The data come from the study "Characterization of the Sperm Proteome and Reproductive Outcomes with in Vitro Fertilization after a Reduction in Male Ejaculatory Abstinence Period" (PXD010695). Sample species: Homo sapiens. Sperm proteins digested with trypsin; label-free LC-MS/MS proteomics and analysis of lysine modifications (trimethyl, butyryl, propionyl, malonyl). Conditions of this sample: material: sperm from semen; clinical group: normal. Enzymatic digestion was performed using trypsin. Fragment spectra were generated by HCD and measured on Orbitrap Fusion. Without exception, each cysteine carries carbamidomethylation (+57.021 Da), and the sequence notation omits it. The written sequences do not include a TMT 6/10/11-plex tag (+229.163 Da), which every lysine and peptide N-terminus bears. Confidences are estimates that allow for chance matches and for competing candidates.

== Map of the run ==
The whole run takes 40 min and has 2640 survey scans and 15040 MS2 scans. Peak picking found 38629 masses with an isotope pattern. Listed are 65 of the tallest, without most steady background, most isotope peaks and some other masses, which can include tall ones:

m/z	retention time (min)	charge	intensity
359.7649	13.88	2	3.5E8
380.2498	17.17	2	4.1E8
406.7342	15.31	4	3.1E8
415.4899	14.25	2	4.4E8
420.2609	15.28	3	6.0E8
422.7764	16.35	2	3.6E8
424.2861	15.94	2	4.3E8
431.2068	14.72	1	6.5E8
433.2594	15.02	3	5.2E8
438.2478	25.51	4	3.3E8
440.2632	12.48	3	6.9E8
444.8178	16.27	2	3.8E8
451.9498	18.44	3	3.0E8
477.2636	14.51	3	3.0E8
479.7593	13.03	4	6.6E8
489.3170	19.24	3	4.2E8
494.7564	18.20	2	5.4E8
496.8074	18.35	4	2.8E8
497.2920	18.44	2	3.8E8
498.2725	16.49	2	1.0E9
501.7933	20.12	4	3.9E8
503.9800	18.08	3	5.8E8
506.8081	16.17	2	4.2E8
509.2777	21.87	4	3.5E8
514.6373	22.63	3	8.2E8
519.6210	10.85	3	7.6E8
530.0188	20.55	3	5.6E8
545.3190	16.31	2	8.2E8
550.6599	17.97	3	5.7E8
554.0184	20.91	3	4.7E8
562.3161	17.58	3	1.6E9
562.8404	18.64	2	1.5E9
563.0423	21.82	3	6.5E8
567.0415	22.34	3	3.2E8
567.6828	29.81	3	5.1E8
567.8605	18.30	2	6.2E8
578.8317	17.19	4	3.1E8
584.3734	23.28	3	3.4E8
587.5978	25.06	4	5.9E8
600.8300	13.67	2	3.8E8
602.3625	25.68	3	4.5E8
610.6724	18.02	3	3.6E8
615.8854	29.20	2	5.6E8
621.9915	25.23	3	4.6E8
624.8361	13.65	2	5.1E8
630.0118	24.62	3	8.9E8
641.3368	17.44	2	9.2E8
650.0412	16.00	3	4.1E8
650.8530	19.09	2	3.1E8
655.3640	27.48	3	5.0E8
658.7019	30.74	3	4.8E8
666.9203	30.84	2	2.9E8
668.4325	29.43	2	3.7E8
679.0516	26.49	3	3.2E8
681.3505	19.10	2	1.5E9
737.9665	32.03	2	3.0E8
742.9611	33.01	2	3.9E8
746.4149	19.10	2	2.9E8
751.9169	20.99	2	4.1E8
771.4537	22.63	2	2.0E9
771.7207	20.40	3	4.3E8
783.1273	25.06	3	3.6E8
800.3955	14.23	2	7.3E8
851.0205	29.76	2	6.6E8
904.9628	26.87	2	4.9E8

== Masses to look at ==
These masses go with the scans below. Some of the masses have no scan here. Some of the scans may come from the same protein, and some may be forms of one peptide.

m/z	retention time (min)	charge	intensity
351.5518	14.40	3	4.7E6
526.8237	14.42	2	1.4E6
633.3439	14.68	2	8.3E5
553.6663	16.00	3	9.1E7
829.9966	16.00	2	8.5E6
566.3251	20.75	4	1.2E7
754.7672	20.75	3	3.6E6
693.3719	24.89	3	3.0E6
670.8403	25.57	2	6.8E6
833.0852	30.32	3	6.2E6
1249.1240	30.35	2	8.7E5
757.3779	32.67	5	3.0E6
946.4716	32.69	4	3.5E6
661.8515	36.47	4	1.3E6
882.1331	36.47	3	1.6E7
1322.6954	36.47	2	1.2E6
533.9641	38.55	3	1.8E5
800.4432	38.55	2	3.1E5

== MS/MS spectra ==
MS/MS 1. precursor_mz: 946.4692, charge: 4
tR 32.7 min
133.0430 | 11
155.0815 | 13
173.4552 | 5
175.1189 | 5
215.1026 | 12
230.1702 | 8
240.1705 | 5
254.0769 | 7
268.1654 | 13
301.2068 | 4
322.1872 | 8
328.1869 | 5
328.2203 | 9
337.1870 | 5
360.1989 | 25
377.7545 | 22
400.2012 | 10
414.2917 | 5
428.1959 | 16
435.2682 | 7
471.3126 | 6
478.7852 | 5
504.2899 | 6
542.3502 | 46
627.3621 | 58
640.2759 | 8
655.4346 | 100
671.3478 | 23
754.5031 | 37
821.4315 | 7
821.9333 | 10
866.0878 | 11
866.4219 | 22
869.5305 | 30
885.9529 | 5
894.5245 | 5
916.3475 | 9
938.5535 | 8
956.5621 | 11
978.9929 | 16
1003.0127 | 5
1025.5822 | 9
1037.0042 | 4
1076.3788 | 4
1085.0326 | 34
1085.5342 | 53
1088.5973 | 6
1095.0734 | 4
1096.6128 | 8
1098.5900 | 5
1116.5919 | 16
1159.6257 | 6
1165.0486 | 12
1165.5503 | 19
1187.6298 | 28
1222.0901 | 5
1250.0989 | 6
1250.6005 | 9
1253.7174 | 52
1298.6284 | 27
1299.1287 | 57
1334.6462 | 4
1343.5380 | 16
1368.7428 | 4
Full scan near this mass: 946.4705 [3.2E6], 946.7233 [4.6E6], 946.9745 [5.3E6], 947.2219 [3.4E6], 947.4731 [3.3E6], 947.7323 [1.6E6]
Putative peptide: ALGALVDSCAPGLCPDWESWDPQKPVDNAR 99%
Peak annotations: immonium C(cam) at 133.0430, internal-PG at 155.0815, y1+ at 175.1189, internal-VD at 215.1026, cleaved tag at 230.1702, internal-PGL at 268.1654, b1+ at 301.2068, internal-LVD at 328.1869, y3+ at 360.1989, b2+ at 414.2917, internal-PGLC at 428.1959, b3+ at 471.3126, b4+ at 542.3502, y9++ at 627.3621, internal-PGLCPD at 640.2759, b5+ at 655.4346, y6+ at 671.3478, b6+ at 754.5031, y12++ at 821.4315, y12++ 13C at 821.9333, y20+++ at 866.0878, y20+++ 13C at 866.4219, b7+ at 869.5305, y13++ at 885.9529, internal-PQKPVD at 894.5245, b8-H2O+ at 938.5535, b8+ at 956.5621, y14++ at 978.9929, y16++ at 1085.0326, y16++ 13C at 1085.5342, a9+ at 1088.5973, b9-H2O+ at 1098.5900, b9+ at 1116.5919, y17++ at 1165.0486, y17++ 13C at 1165.5503, b10+ at 1187.6298, y19++ at 1250.0989, y19++ 13C at 1250.6005, y9+ at 1253.7174, y20++ at 1298.6284, y20++ 13C at 1299.1287, y10+ at 1368.7428

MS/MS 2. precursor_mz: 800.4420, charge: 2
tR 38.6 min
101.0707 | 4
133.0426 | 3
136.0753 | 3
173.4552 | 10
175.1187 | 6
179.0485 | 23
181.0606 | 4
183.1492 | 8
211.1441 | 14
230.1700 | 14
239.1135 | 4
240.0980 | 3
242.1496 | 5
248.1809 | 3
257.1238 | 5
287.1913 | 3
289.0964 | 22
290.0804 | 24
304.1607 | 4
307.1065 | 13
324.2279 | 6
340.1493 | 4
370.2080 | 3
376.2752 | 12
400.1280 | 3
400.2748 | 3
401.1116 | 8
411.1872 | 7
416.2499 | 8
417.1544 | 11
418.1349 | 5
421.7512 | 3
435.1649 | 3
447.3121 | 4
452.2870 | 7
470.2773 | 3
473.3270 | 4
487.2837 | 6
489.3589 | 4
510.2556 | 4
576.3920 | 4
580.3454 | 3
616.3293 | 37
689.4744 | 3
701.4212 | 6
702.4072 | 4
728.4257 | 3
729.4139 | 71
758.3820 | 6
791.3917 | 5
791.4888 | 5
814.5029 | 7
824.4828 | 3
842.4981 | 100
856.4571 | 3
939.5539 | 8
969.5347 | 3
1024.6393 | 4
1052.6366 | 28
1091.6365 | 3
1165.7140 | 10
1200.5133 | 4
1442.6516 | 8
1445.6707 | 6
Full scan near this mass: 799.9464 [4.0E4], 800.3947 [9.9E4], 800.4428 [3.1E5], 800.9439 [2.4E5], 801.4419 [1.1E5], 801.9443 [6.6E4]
Putative peptide: WAELLPLLQQC 99%
Peak annotations: immonium Q at 101.0707, immonium C(cam) at 133.0426, y1+ at 179.0485, internal-LP-CO at 183.1492, internal-LP at 211.1441, cleaved tag at 230.1700, internal-LQ at 242.1496, internal-QQ at 257.1238, y2-H2O+ at 289.0964, y2-NH3+ at 290.0804, y2+ at 307.1065, internal-LLP at 324.2279, internal-LQQ at 370.2080, b1+ at 416.2499, y3-H2O+ at 417.1544, y3-NH3+ at 418.1349, y3+ at 435.1649, internal-PLLQ at 452.2870, b2+ at 487.2837, internal-PLLQQ at 580.3454, b3+ at 616.3293, a4+ at 701.4212, b4+ at 729.4139, y6+ at 758.3820, a5+ at 814.5029, b5-H2O+ at 824.4828, b5+ at 842.4981, b6+ at 939.5539, a7+ at 1024.6393, b7+ at 1052.6366, b8+ at 1165.7140

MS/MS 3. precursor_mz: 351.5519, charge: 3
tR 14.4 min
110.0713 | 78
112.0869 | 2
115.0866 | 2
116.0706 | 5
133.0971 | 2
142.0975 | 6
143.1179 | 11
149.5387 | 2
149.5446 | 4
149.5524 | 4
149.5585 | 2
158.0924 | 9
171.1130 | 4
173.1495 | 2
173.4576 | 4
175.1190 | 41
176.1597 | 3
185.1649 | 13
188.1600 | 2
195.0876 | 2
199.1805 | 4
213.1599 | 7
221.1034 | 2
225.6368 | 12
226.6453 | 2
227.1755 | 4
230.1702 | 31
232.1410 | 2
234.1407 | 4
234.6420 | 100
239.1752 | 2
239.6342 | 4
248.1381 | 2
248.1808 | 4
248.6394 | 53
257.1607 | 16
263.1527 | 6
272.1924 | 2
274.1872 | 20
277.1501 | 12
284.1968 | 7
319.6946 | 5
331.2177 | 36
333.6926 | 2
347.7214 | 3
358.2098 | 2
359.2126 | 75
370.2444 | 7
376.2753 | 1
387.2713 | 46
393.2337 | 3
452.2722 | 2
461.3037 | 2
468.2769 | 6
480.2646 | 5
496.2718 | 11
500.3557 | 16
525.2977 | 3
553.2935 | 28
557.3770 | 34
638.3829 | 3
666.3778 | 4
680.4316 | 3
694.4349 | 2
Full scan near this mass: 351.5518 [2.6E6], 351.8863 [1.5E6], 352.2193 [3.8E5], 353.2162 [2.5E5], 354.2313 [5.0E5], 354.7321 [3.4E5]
Putative peptide: EHGLLVR 99%
Peak annotations: immonium H at 110.0713, immonium R-NH3 at 112.0869, internal-GL-CO at 143.1179, y1-NH3+ at 158.0924, internal-GL at 171.1130, y1+ at 175.1190, internal-LV-CO at 185.1649, internal-HG at 195.0876, internal-LL-CO at 199.1805, internal-LV at 213.1599, internal-LL at 227.1755, cleaved tag at 230.1702, b2-H2O++ at 239.6342, b2++ at 248.6394, y2-NH3+ at 257.1607, y2+ at 274.1872, b3++ at 277.1501, internal-GLL at 284.1968, a1+ at 331.2177, b4++ at 333.6926, y6++ at 347.7214, b1+ at 359.2126, y3-NH3+ at 370.2444, y3+ at 387.2713, a2+ at 468.2769, b2+ at 496.2718, y4+ at 500.3557, a3+ at 525.2977, b3+ at 553.2935, y5+ at 557.3770, a4+ at 638.3829, b4+ at 666.3778, y6+ at 694.4349

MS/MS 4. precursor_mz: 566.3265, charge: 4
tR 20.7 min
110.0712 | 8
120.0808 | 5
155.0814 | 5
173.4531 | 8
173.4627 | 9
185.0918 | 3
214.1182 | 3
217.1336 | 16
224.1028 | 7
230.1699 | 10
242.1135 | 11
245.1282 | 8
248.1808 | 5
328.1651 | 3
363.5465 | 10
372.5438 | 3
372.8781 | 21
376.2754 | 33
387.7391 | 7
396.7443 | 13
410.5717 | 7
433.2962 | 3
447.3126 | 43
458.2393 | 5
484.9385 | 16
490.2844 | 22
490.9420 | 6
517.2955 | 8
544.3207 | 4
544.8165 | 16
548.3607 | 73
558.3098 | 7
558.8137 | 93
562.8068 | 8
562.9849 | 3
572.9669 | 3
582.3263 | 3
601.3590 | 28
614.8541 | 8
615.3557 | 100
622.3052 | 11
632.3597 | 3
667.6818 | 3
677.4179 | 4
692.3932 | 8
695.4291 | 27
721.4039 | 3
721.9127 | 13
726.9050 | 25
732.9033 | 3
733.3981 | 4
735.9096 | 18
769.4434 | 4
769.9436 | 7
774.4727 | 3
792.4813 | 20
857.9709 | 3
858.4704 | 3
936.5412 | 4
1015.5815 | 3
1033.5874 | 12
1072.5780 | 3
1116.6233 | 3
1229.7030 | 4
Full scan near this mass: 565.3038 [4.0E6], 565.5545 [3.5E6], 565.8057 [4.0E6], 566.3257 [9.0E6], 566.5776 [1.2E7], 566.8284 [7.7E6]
Putative peptide: YNDKHIPGSPFTAK 99%
Peak annotations: immonium H at 110.0712, immonium F at 120.0808, internal-PG at 155.0814, internal-SP at 185.0918, internal-PF-CO at 217.1336, internal-PGS-H2O at 224.1028, cleaved tag at 230.1699, internal-PGS at 242.1135, internal-PF at 245.1282, b5+++ at 372.8781, y1+ at 376.2754, y5-H2O++ at 387.7391, y5++ at 396.7443, b6+++ at 410.5717, y2+ at 447.3126, b4++ at 490.2844, b9+++ at 490.9420, y8++ at 517.2955, y3+ at 548.3607, b5++ at 558.8137, b6++ at 615.3557, b3+ at 622.3052, y4-H2O+ at 677.4179, b8++ at 692.3932, y4+ at 695.4291, b9-H2O++ at 726.9050, b9++ at 735.9096, y5-H2O+ at 774.4727, y5+ at 792.4813, b11++ at 857.9709, b11++ 13C at 858.4704, y7+ at 936.5412, y8-H2O+ at 1015.5815, y8+ at 1033.5874, b5+ at 1116.6233, b6+ at 1229.7030

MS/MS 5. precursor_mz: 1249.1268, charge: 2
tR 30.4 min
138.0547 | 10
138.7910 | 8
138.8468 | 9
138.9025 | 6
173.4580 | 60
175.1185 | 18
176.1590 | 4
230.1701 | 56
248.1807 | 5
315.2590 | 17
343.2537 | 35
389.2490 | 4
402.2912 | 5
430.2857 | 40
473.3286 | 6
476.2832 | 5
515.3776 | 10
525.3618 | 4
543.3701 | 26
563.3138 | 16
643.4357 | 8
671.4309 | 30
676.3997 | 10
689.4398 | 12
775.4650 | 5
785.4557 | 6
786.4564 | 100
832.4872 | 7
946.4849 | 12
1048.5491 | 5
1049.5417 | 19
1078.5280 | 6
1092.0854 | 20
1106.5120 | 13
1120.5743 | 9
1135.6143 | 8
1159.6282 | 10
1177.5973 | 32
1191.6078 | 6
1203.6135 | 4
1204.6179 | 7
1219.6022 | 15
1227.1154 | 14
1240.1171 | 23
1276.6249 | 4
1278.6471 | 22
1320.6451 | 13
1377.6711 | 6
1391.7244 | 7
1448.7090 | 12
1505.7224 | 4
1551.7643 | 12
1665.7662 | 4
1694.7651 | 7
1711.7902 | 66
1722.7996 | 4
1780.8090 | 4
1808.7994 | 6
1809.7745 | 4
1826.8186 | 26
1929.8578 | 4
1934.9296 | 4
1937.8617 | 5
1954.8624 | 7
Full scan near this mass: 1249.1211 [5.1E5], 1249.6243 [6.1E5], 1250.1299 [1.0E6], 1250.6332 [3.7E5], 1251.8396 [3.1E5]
Putative peptide: LSLQN[+0.9840]CCLTGAGCGVLSSTLR 99%
Peak annotations: y1+ at 175.1185, cleaved tag at 230.1701, a1+ at 315.2590, b1+ at 343.2537, y3+ at 389.2490, a2+ at 402.2912, b2+ at 430.2857, y4+ at 476.2832, a3+ at 515.3776, b3-H2O+ at 525.3618, b3+ at 543.3701, y5+ at 563.3138, a4+ at 643.4357, b4+ at 671.4309, y6+ at 676.3997, y7+ at 775.4650, b5+ at 786.4564, y8+ at 832.4872, b6+ at 946.4849, y10+ at 1049.5417, a7+ at 1078.5280, b7+ at 1106.5120, y11+ at 1120.5743, y12+ at 1177.5973, a8+ at 1191.6078, b8+ at 1219.6022, parent-H2O++ at 1240.1171, y13+ at 1278.6471, b9+ at 1320.6451, b10+ at 1377.6711, y14+ at 1391.7244, b11+ at 1448.7090, b12+ at 1505.7224, y15+ at 1551.7643, b13+ at 1665.7662, y16-NH3+ at 1694.7651, y16+ at 1711.7902, b14+ at 1722.7996, y17-H2O+ at 1808.7994, y17-NH3+ at 1809.7745, y17+ at 1826.8186, b16+ at 1934.9296, y18-NH3+ at 1937.8617, y18+ at 1954.8624

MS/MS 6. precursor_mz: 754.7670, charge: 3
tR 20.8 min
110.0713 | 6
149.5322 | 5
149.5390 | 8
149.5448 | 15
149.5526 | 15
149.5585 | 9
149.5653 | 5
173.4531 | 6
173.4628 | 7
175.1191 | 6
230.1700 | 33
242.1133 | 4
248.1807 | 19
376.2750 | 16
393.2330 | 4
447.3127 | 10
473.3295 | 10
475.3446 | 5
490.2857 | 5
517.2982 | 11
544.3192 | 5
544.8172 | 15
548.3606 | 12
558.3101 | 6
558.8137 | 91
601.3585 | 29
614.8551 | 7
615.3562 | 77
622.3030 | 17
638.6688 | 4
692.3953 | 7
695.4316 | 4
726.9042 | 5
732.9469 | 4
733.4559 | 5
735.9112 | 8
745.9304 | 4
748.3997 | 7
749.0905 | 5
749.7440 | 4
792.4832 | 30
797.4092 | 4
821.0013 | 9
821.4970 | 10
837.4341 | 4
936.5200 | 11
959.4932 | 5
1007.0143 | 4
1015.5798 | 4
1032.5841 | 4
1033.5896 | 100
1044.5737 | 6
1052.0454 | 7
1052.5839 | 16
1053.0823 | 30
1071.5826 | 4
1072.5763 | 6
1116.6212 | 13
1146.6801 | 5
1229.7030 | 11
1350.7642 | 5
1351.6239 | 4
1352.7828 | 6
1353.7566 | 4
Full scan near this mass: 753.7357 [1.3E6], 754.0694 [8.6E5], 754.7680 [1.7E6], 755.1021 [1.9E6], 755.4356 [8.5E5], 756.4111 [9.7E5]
Same neutral mass as scan 4, in a different charge state and at about the same time. The peaks in common include that scan's b9++, y1+, y2+, y3+, y4+, y5+, y8+ and y8++.
Putative peptide: YNDKHIPGSPFTAK 99%
Peak annotations: immonium H at 110.0713, cleaved tag at 230.1700, internal-PGS at 242.1133, y1+ at 376.2750, b1+ at 393.2330, y2+ at 447.3127, b4++ at 490.2857, y8++ at 517.2982, y3+ at 548.3606, b5++ at 558.8137, b6++ at 615.3562, b3+ at 622.3030, b8++ at 692.3953, y4+ at 695.4316, b9-H2O++ at 726.9042, b9++ at 735.9112, parent-NH3+++ at 749.0905, y5+ at 792.4832, y11++ at 821.0013, y11++ 13C at 821.4970, y8-H2O+ at 1015.5798, y8+ at 1033.5896, b5+ at 1116.6212, y9+ at 1146.6801, b6+ at 1229.7030

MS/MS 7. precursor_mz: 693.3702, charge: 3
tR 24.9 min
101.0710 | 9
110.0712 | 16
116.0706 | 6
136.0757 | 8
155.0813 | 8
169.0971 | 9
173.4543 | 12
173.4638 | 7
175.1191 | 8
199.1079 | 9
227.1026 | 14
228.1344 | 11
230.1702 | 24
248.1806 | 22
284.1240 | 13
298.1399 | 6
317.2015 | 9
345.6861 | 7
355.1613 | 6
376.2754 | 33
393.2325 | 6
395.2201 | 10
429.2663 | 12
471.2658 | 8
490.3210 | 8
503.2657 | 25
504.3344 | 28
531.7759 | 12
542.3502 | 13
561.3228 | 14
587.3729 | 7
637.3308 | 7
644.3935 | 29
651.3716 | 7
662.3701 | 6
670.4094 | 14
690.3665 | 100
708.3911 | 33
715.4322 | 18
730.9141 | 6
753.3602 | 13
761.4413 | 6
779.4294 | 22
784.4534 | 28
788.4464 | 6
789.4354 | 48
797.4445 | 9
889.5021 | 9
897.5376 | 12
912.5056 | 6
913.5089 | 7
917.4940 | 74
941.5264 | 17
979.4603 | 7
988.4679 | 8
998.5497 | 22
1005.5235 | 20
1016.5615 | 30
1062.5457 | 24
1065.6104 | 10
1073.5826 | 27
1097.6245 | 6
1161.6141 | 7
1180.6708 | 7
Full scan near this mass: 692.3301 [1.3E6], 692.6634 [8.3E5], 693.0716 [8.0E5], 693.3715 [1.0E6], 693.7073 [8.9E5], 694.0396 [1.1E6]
Putative peptide: SPFEVQVGPEAGM[+15.9949]QK 99%
Peak annotations: immonium Q at 101.0710, internal-GP at 155.0813, internal-PE-CO at 199.1079, internal-PE at 227.1026, internal-VQ at 228.1344, cleaved tag at 230.1702, internal-GPE at 284.1240, internal-PEA at 298.1399, b1+ at 317.2015, internal-GPEA at 355.1613, y1+ at 376.2754, y7-CH4SO++ at 471.2658, y7++ at 503.2657, y2+ at 504.3344, y8++ at 531.7759, b3+ at 561.3228, y3-CH4SO+ at 587.3729, y4-CH4SO+ at 644.3935, y3+ at 651.3716, a4+ at 662.3701, b4+ at 690.3665, y4+ at 708.3911, y5-CH4SO+ at 715.4322, a5+ at 761.4413, y5+ at 779.4294, b5+ at 789.4354, a6+ at 889.5021, b6+ at 917.4940, y7-CH4SO+ at 941.5264, b7-H2O+ at 998.5497, y7+ at 1005.5235, b7+ at 1016.5615, y8+ at 1062.5457, b8+ at 1073.5826, y9+ at 1161.6141

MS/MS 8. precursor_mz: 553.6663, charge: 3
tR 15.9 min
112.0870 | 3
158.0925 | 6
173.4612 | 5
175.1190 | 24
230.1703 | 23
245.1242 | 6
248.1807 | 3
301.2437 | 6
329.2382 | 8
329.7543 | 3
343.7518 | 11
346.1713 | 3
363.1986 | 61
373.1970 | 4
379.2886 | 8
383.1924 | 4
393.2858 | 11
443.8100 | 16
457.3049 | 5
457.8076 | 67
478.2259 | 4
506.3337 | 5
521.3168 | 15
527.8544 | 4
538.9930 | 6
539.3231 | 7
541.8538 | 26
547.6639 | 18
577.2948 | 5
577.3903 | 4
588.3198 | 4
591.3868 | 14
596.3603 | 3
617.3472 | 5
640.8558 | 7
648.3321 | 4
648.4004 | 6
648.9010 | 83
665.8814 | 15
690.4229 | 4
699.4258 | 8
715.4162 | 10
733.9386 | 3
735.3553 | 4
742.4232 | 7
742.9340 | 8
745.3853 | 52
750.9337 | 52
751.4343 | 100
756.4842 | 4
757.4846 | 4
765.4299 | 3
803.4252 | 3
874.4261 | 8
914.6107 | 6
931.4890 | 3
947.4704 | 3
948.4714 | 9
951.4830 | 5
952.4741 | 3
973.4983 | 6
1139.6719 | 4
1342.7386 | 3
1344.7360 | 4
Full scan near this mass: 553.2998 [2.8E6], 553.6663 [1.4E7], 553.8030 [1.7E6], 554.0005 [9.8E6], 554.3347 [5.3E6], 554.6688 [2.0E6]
Putative peptide: VKVEPAVDTSR 99%
Peak annotations: immonium R-NH3 at 112.0870, y1-NH3+ at 158.0925, y1+ at 175.1190, cleaved tag at 230.1703, y2-NH3+ at 245.1242, a1+ at 301.2437, b1+ at 329.2382, b2++ at 343.7518, y3-NH3+ at 346.1713, y3+ at 363.1986, y7++ at 373.1970, internal-PAVD at 383.1924, b3++ at 393.2858, b4++ at 457.8076, y4+ at 478.2259, b5++ at 506.3337, b6++ at 541.8538, parent-H2O+++ at 547.6639, y5+ at 577.2948, b7++ at 591.3868, y6+ at 648.3321, b8++ at 648.9010, y10++ at 665.8814, b9-H2O++ at 690.4229, b9++ at 699.4258, b10-H2O++ at 733.9386, b10++ at 742.9340, y7+ at 745.3853, y8+ at 874.4261, b4+ at 914.6107, y9+ at 973.4983

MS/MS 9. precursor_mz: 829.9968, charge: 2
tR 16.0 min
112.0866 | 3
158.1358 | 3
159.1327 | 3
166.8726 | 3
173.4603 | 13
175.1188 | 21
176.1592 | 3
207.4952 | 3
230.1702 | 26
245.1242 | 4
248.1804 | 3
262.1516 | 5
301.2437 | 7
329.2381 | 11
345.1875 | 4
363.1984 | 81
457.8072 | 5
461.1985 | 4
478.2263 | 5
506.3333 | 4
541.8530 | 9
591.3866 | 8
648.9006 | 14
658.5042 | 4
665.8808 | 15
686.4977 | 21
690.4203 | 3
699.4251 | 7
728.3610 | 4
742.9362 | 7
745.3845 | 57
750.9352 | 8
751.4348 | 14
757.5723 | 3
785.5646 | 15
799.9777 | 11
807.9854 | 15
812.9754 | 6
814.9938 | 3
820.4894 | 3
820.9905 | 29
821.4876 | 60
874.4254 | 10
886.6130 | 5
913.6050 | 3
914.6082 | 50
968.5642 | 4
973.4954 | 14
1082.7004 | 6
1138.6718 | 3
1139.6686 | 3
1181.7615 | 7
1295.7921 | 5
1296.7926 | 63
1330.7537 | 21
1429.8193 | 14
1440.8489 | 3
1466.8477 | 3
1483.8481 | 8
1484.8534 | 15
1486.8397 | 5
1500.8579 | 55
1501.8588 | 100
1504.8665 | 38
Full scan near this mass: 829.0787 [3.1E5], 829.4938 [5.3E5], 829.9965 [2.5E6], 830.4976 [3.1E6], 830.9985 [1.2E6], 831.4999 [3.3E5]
Same neutral mass as scan 8, at another charge and at about the same time. The peaks in common include that scan's b10++, y1+, y3+, y4+, y7+, y8+, y9+ and y10++.
Putative peptide: VKVEPAVDTSR 99%
Peak annotations: immonium R-NH3 at 112.0866, y1+ at 175.1188, cleaved tag at 230.1702, y2-NH3+ at 245.1242, y2+ at 262.1516, a1+ at 301.2437, b1+ at 329.2381, y3-H2O+ at 345.1875, y3+ at 363.1984, y4-NH3+ at 461.1985, y4+ at 478.2263, b5++ at 506.3333, b6++ at 541.8530, b7++ at 591.3866, b8++ at 648.9006, a2+ at 658.5042, y10++ at 665.8808, b2+ at 686.4977, b9-H2O++ at 690.4203, b9++ at 699.4251, y7-NH3+ at 728.3610, b10++ at 742.9362, y7+ at 745.3845, a3+ at 757.5723, b3+ at 785.5646, parent-H2O++ at 820.9905, parent-NH3++ at 821.4876, y8+ at 874.4254, a4+ at 886.6130, b4+ at 914.6082, y9+ at 973.4954, b6+ at 1082.7004, b7+ at 1181.7615, b8+ at 1296.7926, y10+ at 1330.7537

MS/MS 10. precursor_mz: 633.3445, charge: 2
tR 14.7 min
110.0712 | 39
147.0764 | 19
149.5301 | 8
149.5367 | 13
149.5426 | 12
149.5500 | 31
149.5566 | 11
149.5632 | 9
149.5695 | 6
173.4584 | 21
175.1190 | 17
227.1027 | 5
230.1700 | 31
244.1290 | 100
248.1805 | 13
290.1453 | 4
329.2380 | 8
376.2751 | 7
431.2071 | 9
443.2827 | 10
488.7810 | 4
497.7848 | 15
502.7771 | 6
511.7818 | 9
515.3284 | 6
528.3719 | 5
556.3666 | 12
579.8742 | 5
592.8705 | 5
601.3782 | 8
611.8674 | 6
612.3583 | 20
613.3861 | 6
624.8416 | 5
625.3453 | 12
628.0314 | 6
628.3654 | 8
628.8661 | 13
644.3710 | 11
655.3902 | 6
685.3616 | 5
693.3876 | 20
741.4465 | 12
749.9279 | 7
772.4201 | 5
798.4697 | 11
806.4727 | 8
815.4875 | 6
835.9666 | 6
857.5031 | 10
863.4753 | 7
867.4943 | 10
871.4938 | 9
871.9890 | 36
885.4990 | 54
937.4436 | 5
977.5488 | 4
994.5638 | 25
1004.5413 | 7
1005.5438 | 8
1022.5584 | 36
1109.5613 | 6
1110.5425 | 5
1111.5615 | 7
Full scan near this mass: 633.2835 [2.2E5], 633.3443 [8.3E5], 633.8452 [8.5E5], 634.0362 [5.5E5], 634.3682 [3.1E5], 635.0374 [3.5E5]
Putative peptide: VNIGQGSHPQ 99%
Peak annotations: immonium H at 110.0712, y1+ at 147.0764, y2-NH3+ at 227.1027, cleaved tag at 230.1700, y2+ at 244.1290, b1+ at 329.2380, b2+ at 443.2827, b8-H2O++ at 502.7771, b8++ at 511.7818, a3+ at 528.3719, b3+ at 556.3666, b4+ at 613.3861, b5+ at 741.4465, b6+ at 798.4697, a7+ at 857.5031, b7-H2O+ at 867.4943, b7+ at 885.4990, y9+ at 937.4436, a8+ at 994.5638, b8-H2O+ at 1004.5413, b8-H2O+ 13C at 1005.5438, b8+ at 1022.5584

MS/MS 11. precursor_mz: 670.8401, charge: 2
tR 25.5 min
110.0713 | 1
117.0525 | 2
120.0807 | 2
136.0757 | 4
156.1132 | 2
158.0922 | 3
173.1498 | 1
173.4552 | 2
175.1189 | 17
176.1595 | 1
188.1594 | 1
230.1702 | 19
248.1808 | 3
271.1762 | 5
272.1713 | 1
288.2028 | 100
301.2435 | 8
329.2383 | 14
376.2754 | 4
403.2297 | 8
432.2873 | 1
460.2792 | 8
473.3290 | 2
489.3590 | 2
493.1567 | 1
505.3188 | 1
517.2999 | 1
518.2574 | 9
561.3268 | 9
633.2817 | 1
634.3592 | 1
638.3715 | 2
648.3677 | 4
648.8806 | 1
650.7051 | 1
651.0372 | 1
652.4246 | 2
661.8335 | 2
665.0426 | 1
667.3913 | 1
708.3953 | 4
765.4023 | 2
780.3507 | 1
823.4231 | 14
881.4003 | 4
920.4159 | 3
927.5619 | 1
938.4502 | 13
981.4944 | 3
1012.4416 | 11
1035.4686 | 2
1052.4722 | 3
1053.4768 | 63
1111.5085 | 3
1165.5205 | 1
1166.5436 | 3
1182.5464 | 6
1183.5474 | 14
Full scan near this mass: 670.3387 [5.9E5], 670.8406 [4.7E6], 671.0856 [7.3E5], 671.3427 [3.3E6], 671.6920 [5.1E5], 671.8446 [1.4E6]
Putative peptide: VMTFDDDIR 99%
Peak annotations: immonium F at 120.0807, y1-NH3+ at 158.0922, y1+ at 175.1189, cleaved tag at 230.1702, y2-NH3+ at 271.1762, y2+ at 288.2028, a1+ at 301.2435, b1+ at 329.2383, y3+ at 403.2297, a2+ at 432.2873, b2+ at 460.2792, internal-FDDD at 493.1567, y4+ at 518.2574, b3+ at 561.3268, y5+ at 633.2817, parent-H2O++ at 661.8335, b4+ at 708.3953, y6+ at 780.3507, b5+ at 823.4231, y7+ at 881.4003, b6+ at 938.4502, y8+ at 1012.4416, b7-H2O+ at 1035.4686, b7+ at 1053.4768

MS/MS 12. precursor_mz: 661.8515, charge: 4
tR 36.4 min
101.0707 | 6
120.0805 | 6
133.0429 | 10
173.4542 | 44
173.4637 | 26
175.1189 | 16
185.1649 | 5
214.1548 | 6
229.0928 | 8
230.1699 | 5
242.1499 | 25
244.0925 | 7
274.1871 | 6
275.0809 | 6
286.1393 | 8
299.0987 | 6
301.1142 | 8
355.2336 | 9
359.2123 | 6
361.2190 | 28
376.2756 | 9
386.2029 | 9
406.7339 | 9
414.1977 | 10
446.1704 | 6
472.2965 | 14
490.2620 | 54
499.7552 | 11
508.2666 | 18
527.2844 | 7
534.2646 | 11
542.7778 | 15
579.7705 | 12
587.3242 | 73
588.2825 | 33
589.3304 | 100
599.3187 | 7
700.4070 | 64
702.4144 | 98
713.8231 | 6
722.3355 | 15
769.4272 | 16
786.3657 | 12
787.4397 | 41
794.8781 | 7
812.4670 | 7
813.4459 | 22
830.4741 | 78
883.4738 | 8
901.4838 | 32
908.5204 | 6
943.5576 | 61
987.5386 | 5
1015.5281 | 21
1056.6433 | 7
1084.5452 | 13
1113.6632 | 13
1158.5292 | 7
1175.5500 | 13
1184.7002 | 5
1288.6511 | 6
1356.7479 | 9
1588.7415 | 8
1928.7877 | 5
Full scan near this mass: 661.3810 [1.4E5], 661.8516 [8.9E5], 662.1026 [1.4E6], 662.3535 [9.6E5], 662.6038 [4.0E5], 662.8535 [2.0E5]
Putative peptide: ELDLSNNCLGDAGILQLVESVR 99%
Peak annotations: immonium Q at 101.0707, immonium C(cam) at 133.0429, y1+ at 175.1189, internal-LQ-CO at 214.1548, internal-NN at 229.0928, cleaved tag at 230.1699, internal-LQ at 242.1499, internal-GDA at 244.0925, y2+ at 274.1871, internal-NC at 275.0809, internal-LGD at 286.1393, internal-GDAG at 301.1142, internal-ILQ at 355.2336, b1+ at 359.2123, y3+ at 361.2190, y7-H2O++ at 406.7339, internal-CLGD at 446.1704, b2+ at 472.2965, y4+ at 490.2620, b3+ at 587.3242, y5+ at 589.3304, b4+ at 700.4070, y6+ at 702.4144, b5-H2O+ at 769.4272, b5+ at 787.4397, y7-H2O+ at 812.4670, y7-NH3+ at 813.4459, y7+ at 830.4741, b6-H2O+ at 883.4738, b6+ at 901.4838, y8+ at 943.5576, b7+ at 1015.5281, y9+ at 1056.6433, y10+ at 1113.6632, b8-NH3+ at 1158.5292, b8+ at 1175.5500, y11+ at 1184.7002, b9+ at 1288.6511, y13+ at 1356.7479, b13+ at 1588.7415

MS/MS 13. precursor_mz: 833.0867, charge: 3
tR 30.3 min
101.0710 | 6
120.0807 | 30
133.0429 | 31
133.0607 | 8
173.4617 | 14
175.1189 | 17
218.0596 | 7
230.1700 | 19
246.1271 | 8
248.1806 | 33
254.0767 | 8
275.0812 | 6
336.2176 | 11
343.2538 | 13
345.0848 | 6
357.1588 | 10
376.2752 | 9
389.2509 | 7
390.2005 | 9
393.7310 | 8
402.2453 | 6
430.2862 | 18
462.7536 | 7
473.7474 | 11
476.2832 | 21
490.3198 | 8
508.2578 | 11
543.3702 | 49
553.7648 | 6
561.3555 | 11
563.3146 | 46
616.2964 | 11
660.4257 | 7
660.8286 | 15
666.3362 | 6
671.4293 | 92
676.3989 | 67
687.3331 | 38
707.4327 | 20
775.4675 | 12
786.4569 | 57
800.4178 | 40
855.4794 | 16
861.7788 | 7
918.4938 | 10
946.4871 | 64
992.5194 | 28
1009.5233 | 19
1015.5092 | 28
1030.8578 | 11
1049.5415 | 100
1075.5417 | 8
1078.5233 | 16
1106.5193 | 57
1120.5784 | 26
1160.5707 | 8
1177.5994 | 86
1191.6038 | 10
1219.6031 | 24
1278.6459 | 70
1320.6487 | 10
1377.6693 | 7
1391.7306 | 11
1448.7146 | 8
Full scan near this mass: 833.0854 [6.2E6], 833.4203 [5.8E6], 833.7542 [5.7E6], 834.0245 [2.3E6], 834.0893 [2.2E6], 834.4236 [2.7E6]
The same neutral mass as scan 5, at another charge and at about the same time. The peaks in common include scan 5's y5+, y6+, y7+, y10+, y11+, y12+, y13+ and y14+.
Putative peptide: LSLQN[+0.9840]CCLTGAGCGVLSSTLR 99%
Peak annotations: immonium Q at 101.0710, immonium C(cam) at 133.0429, y1+ at 175.1189, internal-GC at 218.0596, cleaved tag at 230.1700, internal-GCG at 275.0812, b1+ at 343.2538, y3+ at 389.2509, b2+ at 430.2862, y4+ at 476.2832, b3+ at 543.3702, y5+ at 563.3146, b4+ at 671.4293, y6+ at 676.3989, y7+ at 775.4675, b5+ at 786.4569, a6+ at 918.4938, b6+ at 946.4871, y9+ at 992.5194, y10+ at 1049.5415, a7+ at 1078.5233, b7+ at 1106.5193, y11+ at 1120.5784, y12-NH3+ at 1160.5707, y12+ at 1177.5994, a8+ at 1191.6038, b8+ at 1219.6031, y13+ at 1278.6459, b9+ at 1320.6487, b10+ at 1377.6693, y14+ at 1391.7306, b11+ at 1448.7146

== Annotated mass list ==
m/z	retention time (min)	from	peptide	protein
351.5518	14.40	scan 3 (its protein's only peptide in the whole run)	EHGLLVR	HBS1L (rests on one peptide)
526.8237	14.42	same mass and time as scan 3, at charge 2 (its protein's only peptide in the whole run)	EHGLLVR	HBS1L (rests on one peptide)
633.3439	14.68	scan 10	VNIGQGSHPQ	FLNB
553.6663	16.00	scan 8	VKVEPAVDTSR	FLNB
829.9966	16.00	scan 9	VKVEPAVDTSR	FLNB
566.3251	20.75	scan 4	YNDKHIPGSPFTAK	FLNB
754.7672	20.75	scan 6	YNDKHIPGSPFTAK	FLNB
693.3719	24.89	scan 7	SPFEVQVGPEAGM[+15.9949]QK	FLNB
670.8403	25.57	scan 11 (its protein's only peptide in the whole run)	VMTFDDDIR	ARMC6 (rests on one peptide)
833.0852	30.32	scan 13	LSLQN[+0.9840]CCLTGAGCGVLSSTLR	RNH1
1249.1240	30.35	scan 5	LSLQN[+0.9840]CCLTGAGCGVLSSTLR	RNH1
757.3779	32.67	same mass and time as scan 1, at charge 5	ALGALVDSCAPGLCPDWESWDPQKPVDNAR	FLNB
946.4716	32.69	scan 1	ALGALVDSCAPGLCPDWESWDPQKPVDNAR	FLNB
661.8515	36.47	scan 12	ELDLSNNCLGDAGILQLVESVR	RNH1
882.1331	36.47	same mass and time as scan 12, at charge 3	ELDLSNNCLGDAGILQLVESVR	RNH1
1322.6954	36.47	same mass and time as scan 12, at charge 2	ELDLSNNCLGDAGILQLVESVR	RNH1
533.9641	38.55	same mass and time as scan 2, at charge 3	WAELLPLLQQC	RNH1
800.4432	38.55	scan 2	WAELLPLLQQC	RNH1

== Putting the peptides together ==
- Scans 1, 4, 6, 7, 8, 9 and 10: 5 peptides of Filamin-B (FLNB, O75369). These scans cover residues 170-199, 537-551, 734-743, 1220-1230 and 1894-1907 of its 2602 residues.
- Scans 2, 5, 12 and 13: 3 peptides of Ribonuclease inhibitor (RNH1, P13489). These scans cover residues 20-30, 90-110 and 402-423 of its 461 residues.